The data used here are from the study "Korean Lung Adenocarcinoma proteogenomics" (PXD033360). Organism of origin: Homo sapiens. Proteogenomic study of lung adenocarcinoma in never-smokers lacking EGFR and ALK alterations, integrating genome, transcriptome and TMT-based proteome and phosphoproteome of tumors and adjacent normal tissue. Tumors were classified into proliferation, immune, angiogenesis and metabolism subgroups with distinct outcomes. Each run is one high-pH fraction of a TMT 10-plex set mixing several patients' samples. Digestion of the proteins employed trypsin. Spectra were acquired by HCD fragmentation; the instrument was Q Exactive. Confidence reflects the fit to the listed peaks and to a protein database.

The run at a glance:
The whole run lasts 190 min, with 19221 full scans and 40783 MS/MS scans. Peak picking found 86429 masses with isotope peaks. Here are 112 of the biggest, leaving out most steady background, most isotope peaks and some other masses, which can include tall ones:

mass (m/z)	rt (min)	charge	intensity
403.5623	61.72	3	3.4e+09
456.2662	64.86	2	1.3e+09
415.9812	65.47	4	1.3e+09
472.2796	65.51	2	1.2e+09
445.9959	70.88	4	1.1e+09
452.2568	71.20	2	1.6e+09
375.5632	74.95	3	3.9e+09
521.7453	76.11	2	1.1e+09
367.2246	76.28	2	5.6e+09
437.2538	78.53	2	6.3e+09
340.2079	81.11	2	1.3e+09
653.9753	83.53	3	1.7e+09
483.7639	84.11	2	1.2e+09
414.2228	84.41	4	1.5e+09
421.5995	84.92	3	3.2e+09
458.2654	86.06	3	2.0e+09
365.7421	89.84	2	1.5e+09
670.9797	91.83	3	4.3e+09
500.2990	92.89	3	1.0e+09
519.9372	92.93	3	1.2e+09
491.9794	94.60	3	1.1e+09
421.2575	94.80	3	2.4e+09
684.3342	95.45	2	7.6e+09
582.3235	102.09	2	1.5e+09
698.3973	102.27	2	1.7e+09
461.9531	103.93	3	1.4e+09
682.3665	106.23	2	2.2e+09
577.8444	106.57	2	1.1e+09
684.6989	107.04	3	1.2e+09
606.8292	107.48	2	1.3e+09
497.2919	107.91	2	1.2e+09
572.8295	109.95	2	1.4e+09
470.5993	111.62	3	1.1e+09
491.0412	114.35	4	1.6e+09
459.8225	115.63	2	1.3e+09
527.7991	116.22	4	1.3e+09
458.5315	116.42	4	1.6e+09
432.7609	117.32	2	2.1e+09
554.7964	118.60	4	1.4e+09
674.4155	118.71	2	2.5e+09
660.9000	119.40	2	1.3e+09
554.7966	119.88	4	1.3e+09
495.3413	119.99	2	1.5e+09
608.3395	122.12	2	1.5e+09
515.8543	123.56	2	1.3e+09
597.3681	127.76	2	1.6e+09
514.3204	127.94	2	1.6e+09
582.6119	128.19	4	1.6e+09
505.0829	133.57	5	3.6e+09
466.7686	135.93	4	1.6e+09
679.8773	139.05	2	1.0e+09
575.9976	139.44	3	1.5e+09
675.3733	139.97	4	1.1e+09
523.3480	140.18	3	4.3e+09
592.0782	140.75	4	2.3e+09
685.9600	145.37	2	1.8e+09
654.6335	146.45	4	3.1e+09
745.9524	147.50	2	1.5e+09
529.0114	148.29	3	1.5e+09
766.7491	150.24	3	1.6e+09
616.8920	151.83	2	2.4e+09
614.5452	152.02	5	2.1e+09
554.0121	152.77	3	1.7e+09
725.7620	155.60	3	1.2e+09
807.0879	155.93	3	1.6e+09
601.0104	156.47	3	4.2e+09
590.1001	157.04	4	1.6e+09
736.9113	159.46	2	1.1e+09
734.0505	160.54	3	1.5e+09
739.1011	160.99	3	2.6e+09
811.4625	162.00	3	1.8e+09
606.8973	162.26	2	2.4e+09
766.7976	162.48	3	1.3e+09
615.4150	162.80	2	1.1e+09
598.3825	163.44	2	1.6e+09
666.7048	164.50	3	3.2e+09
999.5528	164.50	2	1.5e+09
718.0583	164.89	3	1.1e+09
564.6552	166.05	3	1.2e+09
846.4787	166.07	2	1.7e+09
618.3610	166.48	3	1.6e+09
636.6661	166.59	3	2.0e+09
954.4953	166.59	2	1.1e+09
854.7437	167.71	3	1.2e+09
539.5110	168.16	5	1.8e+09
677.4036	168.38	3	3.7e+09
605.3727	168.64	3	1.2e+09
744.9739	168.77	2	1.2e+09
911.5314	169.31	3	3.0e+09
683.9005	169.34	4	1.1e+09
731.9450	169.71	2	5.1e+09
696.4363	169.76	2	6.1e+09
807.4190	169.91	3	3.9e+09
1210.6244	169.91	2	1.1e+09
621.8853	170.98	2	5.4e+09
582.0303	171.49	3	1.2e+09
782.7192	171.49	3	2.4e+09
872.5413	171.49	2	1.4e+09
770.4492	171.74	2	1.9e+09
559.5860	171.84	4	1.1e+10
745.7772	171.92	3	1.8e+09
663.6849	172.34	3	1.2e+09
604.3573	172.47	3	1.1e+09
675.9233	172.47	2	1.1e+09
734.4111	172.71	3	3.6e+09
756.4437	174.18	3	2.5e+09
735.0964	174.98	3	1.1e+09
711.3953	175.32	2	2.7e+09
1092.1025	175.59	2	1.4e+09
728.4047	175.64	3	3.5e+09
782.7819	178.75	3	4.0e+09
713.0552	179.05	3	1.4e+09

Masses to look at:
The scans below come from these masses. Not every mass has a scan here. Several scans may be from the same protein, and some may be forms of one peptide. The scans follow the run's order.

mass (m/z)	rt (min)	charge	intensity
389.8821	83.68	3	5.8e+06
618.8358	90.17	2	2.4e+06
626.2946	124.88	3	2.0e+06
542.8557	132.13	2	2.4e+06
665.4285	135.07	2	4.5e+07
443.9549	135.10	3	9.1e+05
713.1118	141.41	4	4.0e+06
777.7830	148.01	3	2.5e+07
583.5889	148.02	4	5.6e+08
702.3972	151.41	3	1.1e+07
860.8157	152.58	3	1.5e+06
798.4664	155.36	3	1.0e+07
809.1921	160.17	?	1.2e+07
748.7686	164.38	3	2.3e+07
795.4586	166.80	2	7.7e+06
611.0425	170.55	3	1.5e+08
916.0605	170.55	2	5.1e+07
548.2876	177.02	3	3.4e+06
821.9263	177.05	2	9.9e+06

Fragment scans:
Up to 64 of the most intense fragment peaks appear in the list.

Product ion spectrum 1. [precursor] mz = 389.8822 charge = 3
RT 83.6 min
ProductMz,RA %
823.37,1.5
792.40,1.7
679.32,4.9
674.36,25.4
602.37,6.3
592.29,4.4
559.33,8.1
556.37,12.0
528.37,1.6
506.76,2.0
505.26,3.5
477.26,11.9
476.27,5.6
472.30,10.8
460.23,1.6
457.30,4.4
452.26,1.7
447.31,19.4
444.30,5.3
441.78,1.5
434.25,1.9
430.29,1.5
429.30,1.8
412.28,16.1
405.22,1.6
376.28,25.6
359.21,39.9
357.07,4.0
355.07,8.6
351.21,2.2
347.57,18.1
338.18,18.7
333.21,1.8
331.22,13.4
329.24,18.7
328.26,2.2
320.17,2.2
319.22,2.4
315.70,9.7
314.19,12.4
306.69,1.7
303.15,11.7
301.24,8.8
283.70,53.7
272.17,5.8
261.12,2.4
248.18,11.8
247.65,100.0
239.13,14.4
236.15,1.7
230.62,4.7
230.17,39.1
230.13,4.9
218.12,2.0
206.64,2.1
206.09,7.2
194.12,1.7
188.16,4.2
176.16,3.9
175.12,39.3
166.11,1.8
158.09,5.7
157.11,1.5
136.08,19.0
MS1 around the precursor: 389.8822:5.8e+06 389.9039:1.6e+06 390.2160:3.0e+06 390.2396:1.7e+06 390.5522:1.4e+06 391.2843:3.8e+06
Proposed sequence: [TMT6plex]-ELSDRYR
Assignment confidence: 99%
Other possibilities: -
Protein: Sulfate anion transporter 1 (SLC26A1, Q9H2B4)
Identified fragments:
* 136.08 = imm(Y)
* 157.11 = y1-H2O
* 158.09 = y1-NH3
* 175.12 = y1
* 230.17 = cleaved tag
* 239.13 = y3-NH3++
* 247.65 = y3++
* 320.17 = y2-H2O
* 331.22 = a1
* 338.18 = y2
* 359.21 = b1
* 405.22 = y6++
* 444.30 = a2
* 472.30 = b2
* 476.27 = y3-H2O
* 477.26 = y3-NH3
* 559.33 = b3
* 592.29 = y4-NH3
* 674.36 = b4
* 679.32 = y5-NH3
* 792.40 = y6-NH3

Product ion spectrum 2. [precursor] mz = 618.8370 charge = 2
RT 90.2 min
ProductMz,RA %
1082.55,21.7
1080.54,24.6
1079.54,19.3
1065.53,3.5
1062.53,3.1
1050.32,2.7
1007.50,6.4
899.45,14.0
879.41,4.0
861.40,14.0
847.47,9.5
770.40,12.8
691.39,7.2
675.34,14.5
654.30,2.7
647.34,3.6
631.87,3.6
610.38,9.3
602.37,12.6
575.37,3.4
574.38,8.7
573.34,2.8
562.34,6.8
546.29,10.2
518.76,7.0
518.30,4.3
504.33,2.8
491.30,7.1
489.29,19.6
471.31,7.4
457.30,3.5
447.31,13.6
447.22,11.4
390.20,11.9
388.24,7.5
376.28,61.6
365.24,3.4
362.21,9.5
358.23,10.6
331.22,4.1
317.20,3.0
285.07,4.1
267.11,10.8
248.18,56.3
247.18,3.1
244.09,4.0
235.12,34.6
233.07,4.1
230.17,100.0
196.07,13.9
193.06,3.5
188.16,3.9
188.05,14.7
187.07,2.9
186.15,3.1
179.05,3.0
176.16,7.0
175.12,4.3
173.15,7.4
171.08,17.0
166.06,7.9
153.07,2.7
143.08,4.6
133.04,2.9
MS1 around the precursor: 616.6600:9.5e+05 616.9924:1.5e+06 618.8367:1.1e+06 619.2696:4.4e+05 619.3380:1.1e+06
Proposed sequence: [TMT6plex]-C[Carbamidomethyl]GVEADK[TMT6plex]
Assignment confidence: 99%
Other possibilities: -
Protein: Cyclin-T2 (CCNT2, O60583)
Identified fragments:
* 133.04 = imm(C(cam))
* 230.17 = cleaved tag
* 362.21 = a1
* 376.28 = y1
* 390.20 = b1
* 447.22 = b2
* 491.30 = y2
* 518.30 = a3
* 546.29 = b3
* 562.34 = y3
* 647.34 = a4
* 675.34 = b4
* 691.39 = y4
* 847.47 = y6
* 861.40 = b6

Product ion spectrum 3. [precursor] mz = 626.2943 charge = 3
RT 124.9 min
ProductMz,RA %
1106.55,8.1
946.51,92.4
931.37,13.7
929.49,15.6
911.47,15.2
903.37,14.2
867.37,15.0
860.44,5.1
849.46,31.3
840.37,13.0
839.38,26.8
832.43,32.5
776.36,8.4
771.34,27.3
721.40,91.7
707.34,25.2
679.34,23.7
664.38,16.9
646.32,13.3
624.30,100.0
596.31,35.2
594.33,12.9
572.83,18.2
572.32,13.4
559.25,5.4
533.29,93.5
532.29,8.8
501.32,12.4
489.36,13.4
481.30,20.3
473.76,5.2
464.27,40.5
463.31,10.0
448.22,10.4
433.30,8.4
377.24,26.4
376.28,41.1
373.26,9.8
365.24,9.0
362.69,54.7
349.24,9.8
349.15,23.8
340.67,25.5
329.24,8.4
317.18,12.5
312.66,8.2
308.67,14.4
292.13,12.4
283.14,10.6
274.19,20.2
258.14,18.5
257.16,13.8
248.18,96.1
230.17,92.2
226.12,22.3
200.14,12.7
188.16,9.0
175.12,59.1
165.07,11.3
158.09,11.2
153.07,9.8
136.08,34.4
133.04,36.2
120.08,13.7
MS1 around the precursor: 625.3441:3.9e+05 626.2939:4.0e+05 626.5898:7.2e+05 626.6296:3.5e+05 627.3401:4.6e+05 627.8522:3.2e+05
Proposed sequence: [TMT6plex]-FSC[Carbamidomethyl]M[Oxidation]C[Carbamidomethyl]PQGYQVVR
Assignment confidence: 99%
Other possibilities: -
Protein: EGF-containing fibulin-like extracellular matrix protein 1 (EFEMP1, Q12805)
Identified fragments:
* 120.08 = imm(F)
* 133.04 = imm(C(cam))
* 136.08 = imm(Y)
* 158.09 = y1-NH3
* 175.12 = y1
* 226.12 = internal PQ
* 230.17 = cleaved tag
* 257.16 = y2-NH3
* 274.19 = y2
* 283.14 = internal PQG
* 292.13 = internal YQ
* 349.15 = internal QGY
* 349.24 = a1
* 373.26 = y3
* 377.24 = b1
* 448.22 = internal GYQV
* 464.27 = b2
* 473.76 = y8++
* 501.32 = y4
* 596.31 = a3
* 624.30 = b3
* 664.38 = y5
* 707.34 = b4-CH4SO
* 721.40 = y6
* 771.34 = b4
* 832.43 = y7-NH3
* 849.46 = y7
* 867.37 = b5-CH4SO
* 903.37 = a5
* 929.49 = y8-NH3
* 931.37 = b5
* 946.51 = y8
* 1106.55 = y9

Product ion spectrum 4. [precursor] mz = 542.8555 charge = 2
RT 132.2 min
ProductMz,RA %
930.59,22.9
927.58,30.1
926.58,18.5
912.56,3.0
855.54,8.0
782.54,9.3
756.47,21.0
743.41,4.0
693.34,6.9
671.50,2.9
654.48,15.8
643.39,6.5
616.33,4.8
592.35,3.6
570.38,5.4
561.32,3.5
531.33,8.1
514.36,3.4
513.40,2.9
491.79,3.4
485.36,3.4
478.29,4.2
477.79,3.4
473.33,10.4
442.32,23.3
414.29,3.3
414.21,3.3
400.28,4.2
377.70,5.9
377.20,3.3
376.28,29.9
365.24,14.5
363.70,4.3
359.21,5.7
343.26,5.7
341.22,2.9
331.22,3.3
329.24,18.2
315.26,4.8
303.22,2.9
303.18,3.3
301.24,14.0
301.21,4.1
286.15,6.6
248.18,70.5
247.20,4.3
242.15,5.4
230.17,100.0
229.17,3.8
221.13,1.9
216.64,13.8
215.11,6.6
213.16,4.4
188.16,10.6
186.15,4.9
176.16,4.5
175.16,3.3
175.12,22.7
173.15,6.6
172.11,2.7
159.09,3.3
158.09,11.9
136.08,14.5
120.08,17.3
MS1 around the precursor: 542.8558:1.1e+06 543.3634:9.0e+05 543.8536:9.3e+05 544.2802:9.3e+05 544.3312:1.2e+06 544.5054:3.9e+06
Proposed sequence: [TMT6plex]-VLVLQAGR
Assignment confidence: 98%
Other possibilities: -
Protein: ATP-binding cassette sub-family C member 10 (ABCC10, Q5T3U5)
Identified fragments:
* 158.09 = y1-NH3
* 175.12 = y1
* 215.11 = y2-NH3
* 230.17 = cleaved tag
* 286.15 = y3-NH3
* 301.24 = a1
* 303.18 = y3
* 329.24 = b1
* 341.22 = internal VLQ
* 414.21 = y4-NH3
* 442.32 = b2
* 513.40 = a3
* 643.39 = y6
* 654.48 = b4
* 756.47 = y7
* 782.54 = b5

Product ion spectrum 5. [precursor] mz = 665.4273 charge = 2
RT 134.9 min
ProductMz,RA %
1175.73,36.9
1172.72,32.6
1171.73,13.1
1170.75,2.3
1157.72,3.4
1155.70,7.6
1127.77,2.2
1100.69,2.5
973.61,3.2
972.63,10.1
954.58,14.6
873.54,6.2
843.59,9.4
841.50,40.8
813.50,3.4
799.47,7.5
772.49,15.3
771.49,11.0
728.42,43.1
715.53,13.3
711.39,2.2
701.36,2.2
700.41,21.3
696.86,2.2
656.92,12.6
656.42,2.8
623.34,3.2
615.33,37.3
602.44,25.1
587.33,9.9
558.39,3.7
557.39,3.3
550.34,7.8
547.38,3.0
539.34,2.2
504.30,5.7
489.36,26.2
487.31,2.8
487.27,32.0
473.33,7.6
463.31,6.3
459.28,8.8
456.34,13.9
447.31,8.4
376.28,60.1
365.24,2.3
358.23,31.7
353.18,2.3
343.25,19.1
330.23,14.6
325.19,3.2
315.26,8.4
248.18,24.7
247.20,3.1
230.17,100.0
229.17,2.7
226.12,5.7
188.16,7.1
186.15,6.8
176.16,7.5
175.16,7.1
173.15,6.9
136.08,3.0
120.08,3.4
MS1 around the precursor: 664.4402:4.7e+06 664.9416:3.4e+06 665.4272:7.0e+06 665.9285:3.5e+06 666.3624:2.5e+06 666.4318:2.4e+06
Proposed sequence: [TMT6plex]-QEQLLLK[TMT6plex]
Assignment confidence: 99%
Other possibilities: -
Protein: Signal transducer and activator of transcription 1-alpha/beta (STAT1, P42224)
Identified fragments:
* 230.17 = cleaved tag
* 330.23 = a1
* 358.23 = b1
* 376.28 = y1
* 459.28 = a2
* 487.27 = b2
* 489.36 = y2
* 587.33 = a3
* 602.44 = y3
* 615.33 = b3
* 656.42 = precursor-H2O++
* 656.92 = precursor-NH3++
* 711.39 = b4-NH3
* 715.53 = y4
* 728.42 = b4
* 813.50 = a5
* 841.50 = b5
* 843.59 = y5
* 954.58 = b6
* 972.63 = y6

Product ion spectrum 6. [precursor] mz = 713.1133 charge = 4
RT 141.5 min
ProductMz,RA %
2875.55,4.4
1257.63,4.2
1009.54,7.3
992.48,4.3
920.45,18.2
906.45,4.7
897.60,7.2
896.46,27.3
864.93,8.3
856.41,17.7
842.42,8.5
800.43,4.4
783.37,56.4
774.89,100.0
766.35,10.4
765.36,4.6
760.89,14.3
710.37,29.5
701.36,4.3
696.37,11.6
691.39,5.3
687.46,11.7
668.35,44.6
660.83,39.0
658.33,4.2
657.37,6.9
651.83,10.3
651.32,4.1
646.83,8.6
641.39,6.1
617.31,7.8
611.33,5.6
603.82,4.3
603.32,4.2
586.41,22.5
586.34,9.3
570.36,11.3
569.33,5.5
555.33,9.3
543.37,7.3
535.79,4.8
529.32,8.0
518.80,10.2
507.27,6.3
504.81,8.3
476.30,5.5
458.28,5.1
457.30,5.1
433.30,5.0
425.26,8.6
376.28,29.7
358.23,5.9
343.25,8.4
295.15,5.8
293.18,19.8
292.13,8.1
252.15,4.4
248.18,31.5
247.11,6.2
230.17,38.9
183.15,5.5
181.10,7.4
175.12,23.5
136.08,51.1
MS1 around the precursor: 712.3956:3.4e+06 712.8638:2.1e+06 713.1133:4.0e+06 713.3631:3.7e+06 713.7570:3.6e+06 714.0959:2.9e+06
Proposed sequence: [TMT6plex]-C[Carbamidomethyl]ERPLQGYSVEYQLLN[Deamidated]GGELHR selected as M+1
Assignment confidence: 90%
Other possibilities: -
Protein: Integrin beta-4 (ITGB4, P16144)
Identified fragments:
* 136.08 = imm(Y)
* 175.12 = y1
* 230.17 = cleaved tag
* 292.13 = internal YQ
* 295.15 = y2-NH3
* 425.26 = y3
* 507.27 = b6++
* 535.79 = b7++
* 611.33 = y5
* 617.31 = b8++
* 651.32 = y6-NH3
* 651.83 = b9-H2O++
* 660.83 = b9++
* 668.35 = y6
* 701.36 = b10-H2O++
* 710.37 = b10++
* 765.36 = y7-H2O
* 766.35 = y7-NH3
* 774.89 = b11++
* 783.37 = y7
* 856.41 = b12++
* 896.46 = y8
* 920.45 = b13++
* 1009.54 = y9

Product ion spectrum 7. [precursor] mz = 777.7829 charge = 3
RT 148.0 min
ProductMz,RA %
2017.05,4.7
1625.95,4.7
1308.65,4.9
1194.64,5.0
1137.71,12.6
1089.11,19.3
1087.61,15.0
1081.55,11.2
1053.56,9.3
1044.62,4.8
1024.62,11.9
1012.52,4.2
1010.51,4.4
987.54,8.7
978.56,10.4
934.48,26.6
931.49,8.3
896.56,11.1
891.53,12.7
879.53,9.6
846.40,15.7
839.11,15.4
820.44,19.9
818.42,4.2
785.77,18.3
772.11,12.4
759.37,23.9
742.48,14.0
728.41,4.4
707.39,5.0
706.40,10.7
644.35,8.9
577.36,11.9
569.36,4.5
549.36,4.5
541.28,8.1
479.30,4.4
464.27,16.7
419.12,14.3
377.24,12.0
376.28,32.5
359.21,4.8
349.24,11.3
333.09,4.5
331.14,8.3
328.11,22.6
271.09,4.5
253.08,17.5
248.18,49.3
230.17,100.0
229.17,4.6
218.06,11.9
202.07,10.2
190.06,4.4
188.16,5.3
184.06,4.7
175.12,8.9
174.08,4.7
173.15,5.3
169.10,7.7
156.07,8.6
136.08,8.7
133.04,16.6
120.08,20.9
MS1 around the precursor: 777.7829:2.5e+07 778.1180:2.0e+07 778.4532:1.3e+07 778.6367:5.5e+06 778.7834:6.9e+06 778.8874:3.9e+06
Proposed sequence: [TMT6plex]-FSLENNFLLQHNIRK[TMT6plex]
Assignment confidence: 99%
Other possibilities: -
Protein: Signal transducer and activator of transcription 1-alpha/beta (STAT1, P42224)
Identified fragments:
* 120.08 = imm(F)
* 230.17 = cleaved tag
* 349.24 = a1
* 376.28 = y1
* 377.24 = b1
* 464.27 = b2
* 549.36 = a3
* 569.36 = y7++
* 577.36 = b3
* 706.40 = b4
* 742.48 = y4-NH3
* 772.11 = precursor-NH3+++
* 820.44 = b5
* 879.53 = y5-NH3
* 896.56 = y5
* 934.48 = b6
* 1024.62 = y6
* 1053.56 = a7
* 1081.55 = b7
* 1137.71 = y7
* 1194.64 = b8
* 1625.95 = y11

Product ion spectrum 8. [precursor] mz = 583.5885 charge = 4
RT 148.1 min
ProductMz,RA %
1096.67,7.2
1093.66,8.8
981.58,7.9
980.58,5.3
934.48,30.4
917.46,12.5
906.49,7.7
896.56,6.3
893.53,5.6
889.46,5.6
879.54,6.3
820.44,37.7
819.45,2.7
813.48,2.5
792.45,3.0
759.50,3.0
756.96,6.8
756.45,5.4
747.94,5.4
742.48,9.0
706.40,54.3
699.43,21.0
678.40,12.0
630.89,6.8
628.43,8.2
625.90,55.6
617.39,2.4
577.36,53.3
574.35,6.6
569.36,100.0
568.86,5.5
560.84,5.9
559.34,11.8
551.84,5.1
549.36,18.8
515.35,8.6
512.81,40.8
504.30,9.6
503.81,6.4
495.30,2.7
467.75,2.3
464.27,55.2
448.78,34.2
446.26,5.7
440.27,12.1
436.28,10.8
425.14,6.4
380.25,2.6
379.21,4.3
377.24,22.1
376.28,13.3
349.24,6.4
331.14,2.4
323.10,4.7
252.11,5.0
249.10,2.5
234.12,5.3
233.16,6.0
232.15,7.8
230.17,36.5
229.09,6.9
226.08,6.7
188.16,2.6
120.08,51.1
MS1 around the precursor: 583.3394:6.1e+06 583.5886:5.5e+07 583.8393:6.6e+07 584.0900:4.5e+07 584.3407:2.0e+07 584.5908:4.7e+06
The same neutral mass as scan 7, in a different charge state and at about the same time. Shared peaks include that scan's b2, b3, b4, b5, b6, y1, y5 and y7++.
Proposed sequence: [TMT6plex]-FSLENNFLLQHNIRK[TMT6plex]
Assignment confidence: 99%
Other possibilities: -
Protein: Signal transducer and activator of transcription 1-alpha/beta (STAT1, P42224)
Identified fragments:
* 120.08 = imm(F)
* 229.09 = internal NN
* 230.17 = cleaved tag
* 252.11 = internal HN
* 349.24 = a1
* 376.28 = y1
* 377.24 = b1
* 379.21 = internal LQH
* 380.25 = y4++
* 436.28 = a2
* 440.27 = y5-NH3++
* 446.26 = b2-H2O
* 448.78 = y5++
* 464.27 = b2
* 504.30 = y6-NH3++
* 512.81 = y6++
* 515.35 = y2-NH3
* 549.36 = a3
* 559.34 = b3-H2O
* 560.84 = y7-NH3++
* 569.36 = y7++
* 577.36 = b3
* 617.39 = y8-NH3++
* 625.90 = y8++
* 628.43 = y3-NH3
* 678.40 = a4
* 699.43 = y9++
* 706.40 = b4
* 742.48 = y4-NH3
* 747.94 = y10-NH3++
* 756.45 = y10++
* 756.96 = y10++ isotope
* 759.50 = y4
* 792.45 = a5
* 813.48 = y11++
* 820.44 = b5
* 879.54 = y5-NH3
* 896.56 = y5
* 906.49 = a6
* 917.46 = b6-NH3
* 934.48 = b6

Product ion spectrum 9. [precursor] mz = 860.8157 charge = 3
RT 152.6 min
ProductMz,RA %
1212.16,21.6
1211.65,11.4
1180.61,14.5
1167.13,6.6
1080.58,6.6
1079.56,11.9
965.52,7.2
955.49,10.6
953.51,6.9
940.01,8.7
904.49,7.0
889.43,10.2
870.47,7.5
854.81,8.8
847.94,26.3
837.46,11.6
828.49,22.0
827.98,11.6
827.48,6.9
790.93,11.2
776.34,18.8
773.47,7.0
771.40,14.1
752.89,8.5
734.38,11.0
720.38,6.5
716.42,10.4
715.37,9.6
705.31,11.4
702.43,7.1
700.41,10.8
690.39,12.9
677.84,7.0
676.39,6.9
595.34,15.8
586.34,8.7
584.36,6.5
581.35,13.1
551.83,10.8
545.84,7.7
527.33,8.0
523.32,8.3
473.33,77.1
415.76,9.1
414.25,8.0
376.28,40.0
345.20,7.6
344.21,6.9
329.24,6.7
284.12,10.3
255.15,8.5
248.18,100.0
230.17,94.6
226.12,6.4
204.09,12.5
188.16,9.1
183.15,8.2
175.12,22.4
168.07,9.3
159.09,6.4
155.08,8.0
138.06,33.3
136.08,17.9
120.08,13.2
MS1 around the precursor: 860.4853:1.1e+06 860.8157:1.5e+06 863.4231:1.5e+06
Proposed sequence: [TMT6plex]-NGAGWGPEREAIINLATQPK[TMT6plex]
Assignment confidence: 99%
Other possibilities: -
Protein: Integrin beta-4 (ITGB4, P16144)
Identified fragments:
* 159.09 = imm(W)
* 230.17 = cleaved tag
* 284.12 = internal GPE
* 344.21 = b1
* 376.28 = y1
* 473.33 = y2
* 584.36 = y3-NH3
* 677.84 = b11++
* 702.43 = y4
* 715.37 = b5
* 734.38 = b12++
* 773.47 = y5
* 790.93 = b13++
* 847.94 = b14++
* 854.81 = precursor-H2O+++
* 904.49 = b15++
* 940.01 = b16++

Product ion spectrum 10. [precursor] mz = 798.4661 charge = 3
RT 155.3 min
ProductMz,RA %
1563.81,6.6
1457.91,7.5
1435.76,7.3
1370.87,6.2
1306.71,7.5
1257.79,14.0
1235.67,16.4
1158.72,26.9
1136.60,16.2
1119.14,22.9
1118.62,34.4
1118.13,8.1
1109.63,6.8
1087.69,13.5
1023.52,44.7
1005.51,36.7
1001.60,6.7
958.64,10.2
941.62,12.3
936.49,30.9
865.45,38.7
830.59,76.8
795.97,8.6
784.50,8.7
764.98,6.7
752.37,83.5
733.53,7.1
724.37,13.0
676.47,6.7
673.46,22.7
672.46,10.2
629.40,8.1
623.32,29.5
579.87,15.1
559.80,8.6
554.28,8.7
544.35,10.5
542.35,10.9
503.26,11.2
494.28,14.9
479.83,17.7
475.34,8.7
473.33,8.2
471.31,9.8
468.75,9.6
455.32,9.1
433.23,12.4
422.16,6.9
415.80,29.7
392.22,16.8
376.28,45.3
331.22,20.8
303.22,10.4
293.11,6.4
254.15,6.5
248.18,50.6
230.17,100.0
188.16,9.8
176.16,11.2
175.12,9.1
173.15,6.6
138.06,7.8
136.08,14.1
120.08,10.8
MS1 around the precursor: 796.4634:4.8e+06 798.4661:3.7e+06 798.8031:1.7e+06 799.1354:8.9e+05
Proposed sequence: [TMT6plex]-TYEEIASLVAEQPK[TMT6plex]K[TMT6plex]
Assignment confidence: 99%
Other possibilities: -
Protein: Sorting nexin-9 (SNX9, Q9Y5X1)
Identified fragments:
* 136.08 = imm(Y)
* 230.17 = cleaved tag
* 293.11 = internal YE
* 303.22 = a1
* 331.22 = b1
* 376.28 = y1
* 415.80 = y3++
* 422.16 = internal YEE
* 455.32 = internal PK[TMT6plex]
* 471.31 = y4-NH3++
* 479.83 = y4++
* 494.28 = b2
* 544.35 = y5++
* 579.87 = y6++
* 623.32 = b3
* 629.40 = y7++
* 724.37 = a4
* 733.53 = y2
* 752.37 = b4
* 764.98 = y10++
* 830.59 = y3
* 865.45 = b5
* 936.49 = b6
* 941.62 = y4-NH3
* 958.64 = y4
* 1005.51 = b7-H2O
* 1023.52 = b7
* 1087.69 = y5
* 1136.60 = b8
* 1158.72 = y6
* 1235.67 = b9
* 1257.79 = y7
* 1306.71 = b10
* 1370.87 = y8
* 1435.76 = b11
* 1457.91 = y9
* 1563.81 = b12

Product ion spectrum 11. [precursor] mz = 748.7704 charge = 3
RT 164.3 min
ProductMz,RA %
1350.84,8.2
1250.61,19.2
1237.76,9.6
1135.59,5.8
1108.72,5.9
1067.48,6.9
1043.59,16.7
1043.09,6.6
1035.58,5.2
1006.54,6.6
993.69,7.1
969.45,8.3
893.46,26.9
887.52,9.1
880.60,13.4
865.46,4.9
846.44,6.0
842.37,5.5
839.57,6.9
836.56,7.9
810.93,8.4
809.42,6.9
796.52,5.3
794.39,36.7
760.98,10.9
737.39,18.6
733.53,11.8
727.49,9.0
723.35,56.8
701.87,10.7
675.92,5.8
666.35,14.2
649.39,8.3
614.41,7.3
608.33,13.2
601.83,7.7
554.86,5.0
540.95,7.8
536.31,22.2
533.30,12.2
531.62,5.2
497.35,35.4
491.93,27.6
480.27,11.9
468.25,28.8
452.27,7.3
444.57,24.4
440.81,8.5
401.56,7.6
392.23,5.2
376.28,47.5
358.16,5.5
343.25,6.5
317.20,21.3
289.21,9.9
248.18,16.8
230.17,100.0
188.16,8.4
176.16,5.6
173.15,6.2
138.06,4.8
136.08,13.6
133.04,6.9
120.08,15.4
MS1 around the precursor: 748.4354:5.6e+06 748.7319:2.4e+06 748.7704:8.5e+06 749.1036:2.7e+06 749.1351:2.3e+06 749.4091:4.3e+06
Proposed sequence: [TMT6plex]-SYQDAVLEDIFK[TMT6plex]K[TMT6plex] selected as M+1
Assignment confidence: 99%
Other possibilities: -
Protein: Peptidyl-prolyl cis-trans isomerase FKBP7 (FKBP7, Q9Y680)
Identified fragments:
* 120.08 = imm(F)
* 136.08 = imm(Y)
* 230.17 = cleaved tag
* 289.21 = a1
* 317.20 = b1
* 358.16 = internal LED
* 376.28 = y1
* 440.81 = y3++
* 452.27 = a2
* 480.27 = b2
* 497.35 = y4++
* 554.86 = y5++
* 608.33 = b3
* 675.92 = y7++
* 723.35 = b4
* 733.53 = y2
* 760.98 = y9++
* 794.39 = b5
* 865.46 = a6
* 880.60 = y3
* 893.46 = b6
* 993.69 = y4
* 1006.54 = b7
* 1108.72 = y5
* 1135.59 = b8
* 1237.76 = y6
* 1250.61 = b9
* 1350.84 = y7

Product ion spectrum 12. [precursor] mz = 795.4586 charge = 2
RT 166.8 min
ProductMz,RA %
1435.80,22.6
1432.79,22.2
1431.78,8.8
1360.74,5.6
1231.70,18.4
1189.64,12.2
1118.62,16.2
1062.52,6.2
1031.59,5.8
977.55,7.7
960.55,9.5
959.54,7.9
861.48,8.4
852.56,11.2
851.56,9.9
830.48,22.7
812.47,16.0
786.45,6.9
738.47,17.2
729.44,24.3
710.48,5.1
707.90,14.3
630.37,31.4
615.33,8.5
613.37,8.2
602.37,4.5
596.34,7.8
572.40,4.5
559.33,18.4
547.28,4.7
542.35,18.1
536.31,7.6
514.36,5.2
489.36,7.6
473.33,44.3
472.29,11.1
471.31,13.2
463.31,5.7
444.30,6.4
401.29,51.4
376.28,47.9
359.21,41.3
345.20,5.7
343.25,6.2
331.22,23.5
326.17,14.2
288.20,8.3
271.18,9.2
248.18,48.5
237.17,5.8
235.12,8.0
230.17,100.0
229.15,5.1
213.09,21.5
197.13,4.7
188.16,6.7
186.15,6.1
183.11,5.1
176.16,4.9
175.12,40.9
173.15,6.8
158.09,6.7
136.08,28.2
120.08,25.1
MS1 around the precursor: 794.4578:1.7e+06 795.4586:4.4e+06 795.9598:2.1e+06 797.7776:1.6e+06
Proposed sequence: [TMT6plex]-ELSAVTFPDIIR
Assignment confidence: 99%
Other possibilities: -
Protein: Signal transducer and activator of transcription 1-alpha/beta (STAT1, P42224)
Identified fragments:
* 120.08 = imm(F)
* 158.09 = y1-NH3
* 175.12 = y1
* 213.09 = internal PD
* 230.17 = cleaved tag
* 271.18 = y2-NH3
* 288.20 = y2
* 326.17 = internal PDI
* 331.22 = a1
* 359.21 = b1
* 401.29 = y3
* 444.30 = a2
* 472.29 = b2
* 559.33 = b3
* 596.34 = y5-NH3
* 602.37 = a4
* 613.37 = y5
* 630.37 = b4
* 729.44 = b5
* 786.45 = precursor-H2O++
* 812.47 = b6-H2O
* 830.48 = b6
* 861.48 = y7
* 959.54 = b7-H2O
* 960.55 = y8
* 977.55 = b7
* 1031.59 = y9
* 1118.62 = y10
* 1189.64 = b9
* 1231.70 = y11

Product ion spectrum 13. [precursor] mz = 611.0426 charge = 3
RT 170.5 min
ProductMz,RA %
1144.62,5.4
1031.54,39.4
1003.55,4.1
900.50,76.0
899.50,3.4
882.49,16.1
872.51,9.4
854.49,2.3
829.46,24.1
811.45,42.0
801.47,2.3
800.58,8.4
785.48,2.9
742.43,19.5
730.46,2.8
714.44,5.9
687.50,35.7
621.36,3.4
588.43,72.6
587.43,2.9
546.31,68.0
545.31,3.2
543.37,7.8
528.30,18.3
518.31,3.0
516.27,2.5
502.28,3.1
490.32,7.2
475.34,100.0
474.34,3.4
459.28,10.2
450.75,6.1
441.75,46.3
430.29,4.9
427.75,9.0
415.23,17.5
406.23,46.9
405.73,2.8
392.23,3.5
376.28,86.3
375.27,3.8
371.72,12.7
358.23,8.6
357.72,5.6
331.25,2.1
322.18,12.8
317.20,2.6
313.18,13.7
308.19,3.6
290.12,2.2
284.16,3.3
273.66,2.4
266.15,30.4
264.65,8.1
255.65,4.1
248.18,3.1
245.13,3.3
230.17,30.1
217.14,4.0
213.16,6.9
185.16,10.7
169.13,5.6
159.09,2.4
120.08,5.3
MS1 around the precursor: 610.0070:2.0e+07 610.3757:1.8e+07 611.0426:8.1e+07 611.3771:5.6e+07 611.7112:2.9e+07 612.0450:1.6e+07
Proposed sequence: [TMT6plex]-QTSPVSAMLVLVK[TMT6plex]
Assignment confidence: 99%
Other possibilities: -
Protein: EGF-containing fibulin-like extracellular matrix protein 1 (EFEMP1, Q12805)
Identified fragments:
* 185.16 = internal LV-CO
* 213.16 = internal LV
* 217.14 = internal ML-CO
* 230.17 = cleaved tag
* 245.13 = internal ML
* 266.15 = internal SPV-H2O
* 284.16 = internal SPV
* 290.12 = internal SAM
* 358.23 = b1
* 376.28 = y1
* 459.28 = b2
* 475.34 = y2
* 518.31 = a3
* 528.30 = b3-H2O
* 546.31 = b3
* 588.43 = y3
* 687.50 = y4
* 714.44 = a5
* 742.43 = b5
* 800.58 = y5
* 801.47 = a6
* 811.45 = b6-H2O
* 829.46 = b6
* 872.51 = a7
* 882.49 = b7-H2O
* 900.50 = b7
* 1003.55 = a8
* 1031.54 = b8
* 1144.62 = b9

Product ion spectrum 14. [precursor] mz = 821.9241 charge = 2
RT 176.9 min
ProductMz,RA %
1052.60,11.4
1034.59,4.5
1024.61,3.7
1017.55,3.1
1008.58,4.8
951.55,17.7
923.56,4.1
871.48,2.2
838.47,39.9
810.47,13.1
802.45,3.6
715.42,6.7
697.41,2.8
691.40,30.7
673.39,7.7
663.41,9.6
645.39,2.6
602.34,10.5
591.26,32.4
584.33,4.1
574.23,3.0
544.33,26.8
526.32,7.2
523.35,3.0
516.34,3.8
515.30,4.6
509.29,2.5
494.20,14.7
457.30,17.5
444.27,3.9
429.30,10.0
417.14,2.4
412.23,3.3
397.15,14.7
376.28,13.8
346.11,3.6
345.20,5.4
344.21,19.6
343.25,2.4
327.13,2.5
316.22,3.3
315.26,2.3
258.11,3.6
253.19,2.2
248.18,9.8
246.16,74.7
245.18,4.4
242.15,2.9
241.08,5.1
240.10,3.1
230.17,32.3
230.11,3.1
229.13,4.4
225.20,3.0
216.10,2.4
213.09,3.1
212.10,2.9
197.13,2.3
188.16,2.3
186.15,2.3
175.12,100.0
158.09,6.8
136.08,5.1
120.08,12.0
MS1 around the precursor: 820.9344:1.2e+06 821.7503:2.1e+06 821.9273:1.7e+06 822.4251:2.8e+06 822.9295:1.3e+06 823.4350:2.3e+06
Proposed sequence: [TMT6plex]-NLSFFLTPPC[Trioxidation]AR
Assignment confidence: 90%
Other possibilities: -
Protein: Signal transducer and activator of transcription 1-alpha/beta (STAT1, P42224)
Identified fragments:
* 120.08 = imm(F)
* 158.09 = y1-NH3
* 175.12 = y1
* 229.13 = y2-NH3
* 230.17 = cleaved tag
* 246.16 = y2
* 316.22 = a1
* 344.21 = b1
* 346.11 = internal PPC[Trioxidation]
* 397.15 = y3
* 417.14 = internal PPC[Trioxidation]A
* 429.30 = a2
* 457.30 = b2
* 494.20 = y4
* 516.34 = a3
* 526.32 = b3-H2O
* 544.33 = b3
* 574.23 = y5-NH3
* 591.26 = y5
* 663.41 = a4
* 673.39 = b4-H2O
* 691.40 = b4
* 810.47 = a5
* 838.47 = b5
* 923.56 = a6
* 951.55 = b6
* 1024.61 = a7
* 1034.59 = b7-H2O
* 1052.60 = b7

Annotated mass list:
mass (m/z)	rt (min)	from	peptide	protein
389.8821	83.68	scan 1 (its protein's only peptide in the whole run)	[TMT6plex]-ELSDRYR	SLC26A1 (rests on one peptide)
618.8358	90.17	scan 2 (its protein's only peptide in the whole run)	[TMT6plex]-C[Carbamidomethyl]GVEADK[TMT6plex]	CCNT2 (rests on one peptide)
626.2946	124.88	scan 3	[TMT6plex]-FSC[Carbamidomethyl]M[Oxidation]C[Carbamidomethyl]PQGYQVVR	EFEMP1
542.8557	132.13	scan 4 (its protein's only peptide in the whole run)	[TMT6plex]-VLVLQAGR	ABCC10 (rests on one peptide)
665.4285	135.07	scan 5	[TMT6plex]-QEQLLLK[TMT6plex]	STAT1
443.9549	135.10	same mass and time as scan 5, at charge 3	[TMT6plex]-QEQLLLK[TMT6plex]	STAT1
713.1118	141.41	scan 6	[TMT6plex]-C[Carbamidomethyl]ERPLQGYSVEYQLLN[Deamidated]GGELHR selected as M+1	ITGB4
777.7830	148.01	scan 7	[TMT6plex]-FSLENNFLLQHNIRK[TMT6plex]	STAT1
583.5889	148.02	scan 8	[TMT6plex]-FSLENNFLLQHNIRK[TMT6plex]	STAT1
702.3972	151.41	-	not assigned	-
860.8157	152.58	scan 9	[TMT6plex]-NGAGWGPEREAIINLATQPK[TMT6plex]	ITGB4
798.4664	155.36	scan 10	[TMT6plex]-TYEEIASLVAEQPK[TMT6plex]K[TMT6plex]	SNX9
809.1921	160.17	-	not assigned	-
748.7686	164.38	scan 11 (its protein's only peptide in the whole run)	[TMT6plex]-SYQDAVLEDIFK[TMT6plex]K[TMT6plex] selected as M+1	FKBP7 (rests on one peptide)
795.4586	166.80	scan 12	[TMT6plex]-ELSAVTFPDIIR	STAT1
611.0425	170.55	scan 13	[TMT6plex]-QTSPVSAMLVLVK[TMT6plex]	EFEMP1
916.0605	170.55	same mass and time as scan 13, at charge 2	[TMT6plex]-QTSPVSAMLVLVK[TMT6plex]	EFEMP1
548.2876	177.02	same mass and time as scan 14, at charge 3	[TMT6plex]-NLSFFLTPPC[Trioxidation]AR	STAT1
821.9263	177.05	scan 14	[TMT6plex]-NLSFFLTPPC[Trioxidation]AR	STAT1

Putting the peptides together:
- Scans 3 and 13: 2 peptides of EGF-containing fibulin-like extracellular matrix protein 1 (EFEMP1, Q12805). These scans cover residues 316-328 and 441-453 of its 493 residues.
- Scans 5, 7, 8, 12 and 14: 4 peptides of Signal transducer and activator of transcription 1-alpha/beta (STAT1, P42224). These scans cover residues 71-85, 194-200, 483-494 and 638-649 of its 750 residues.
- Scans 6 and 9: 2 peptides of Integrin beta-4 (ITGB4, P16144). These scans cover residues 1302-1321 and 1553-1574 of its 1822 residues.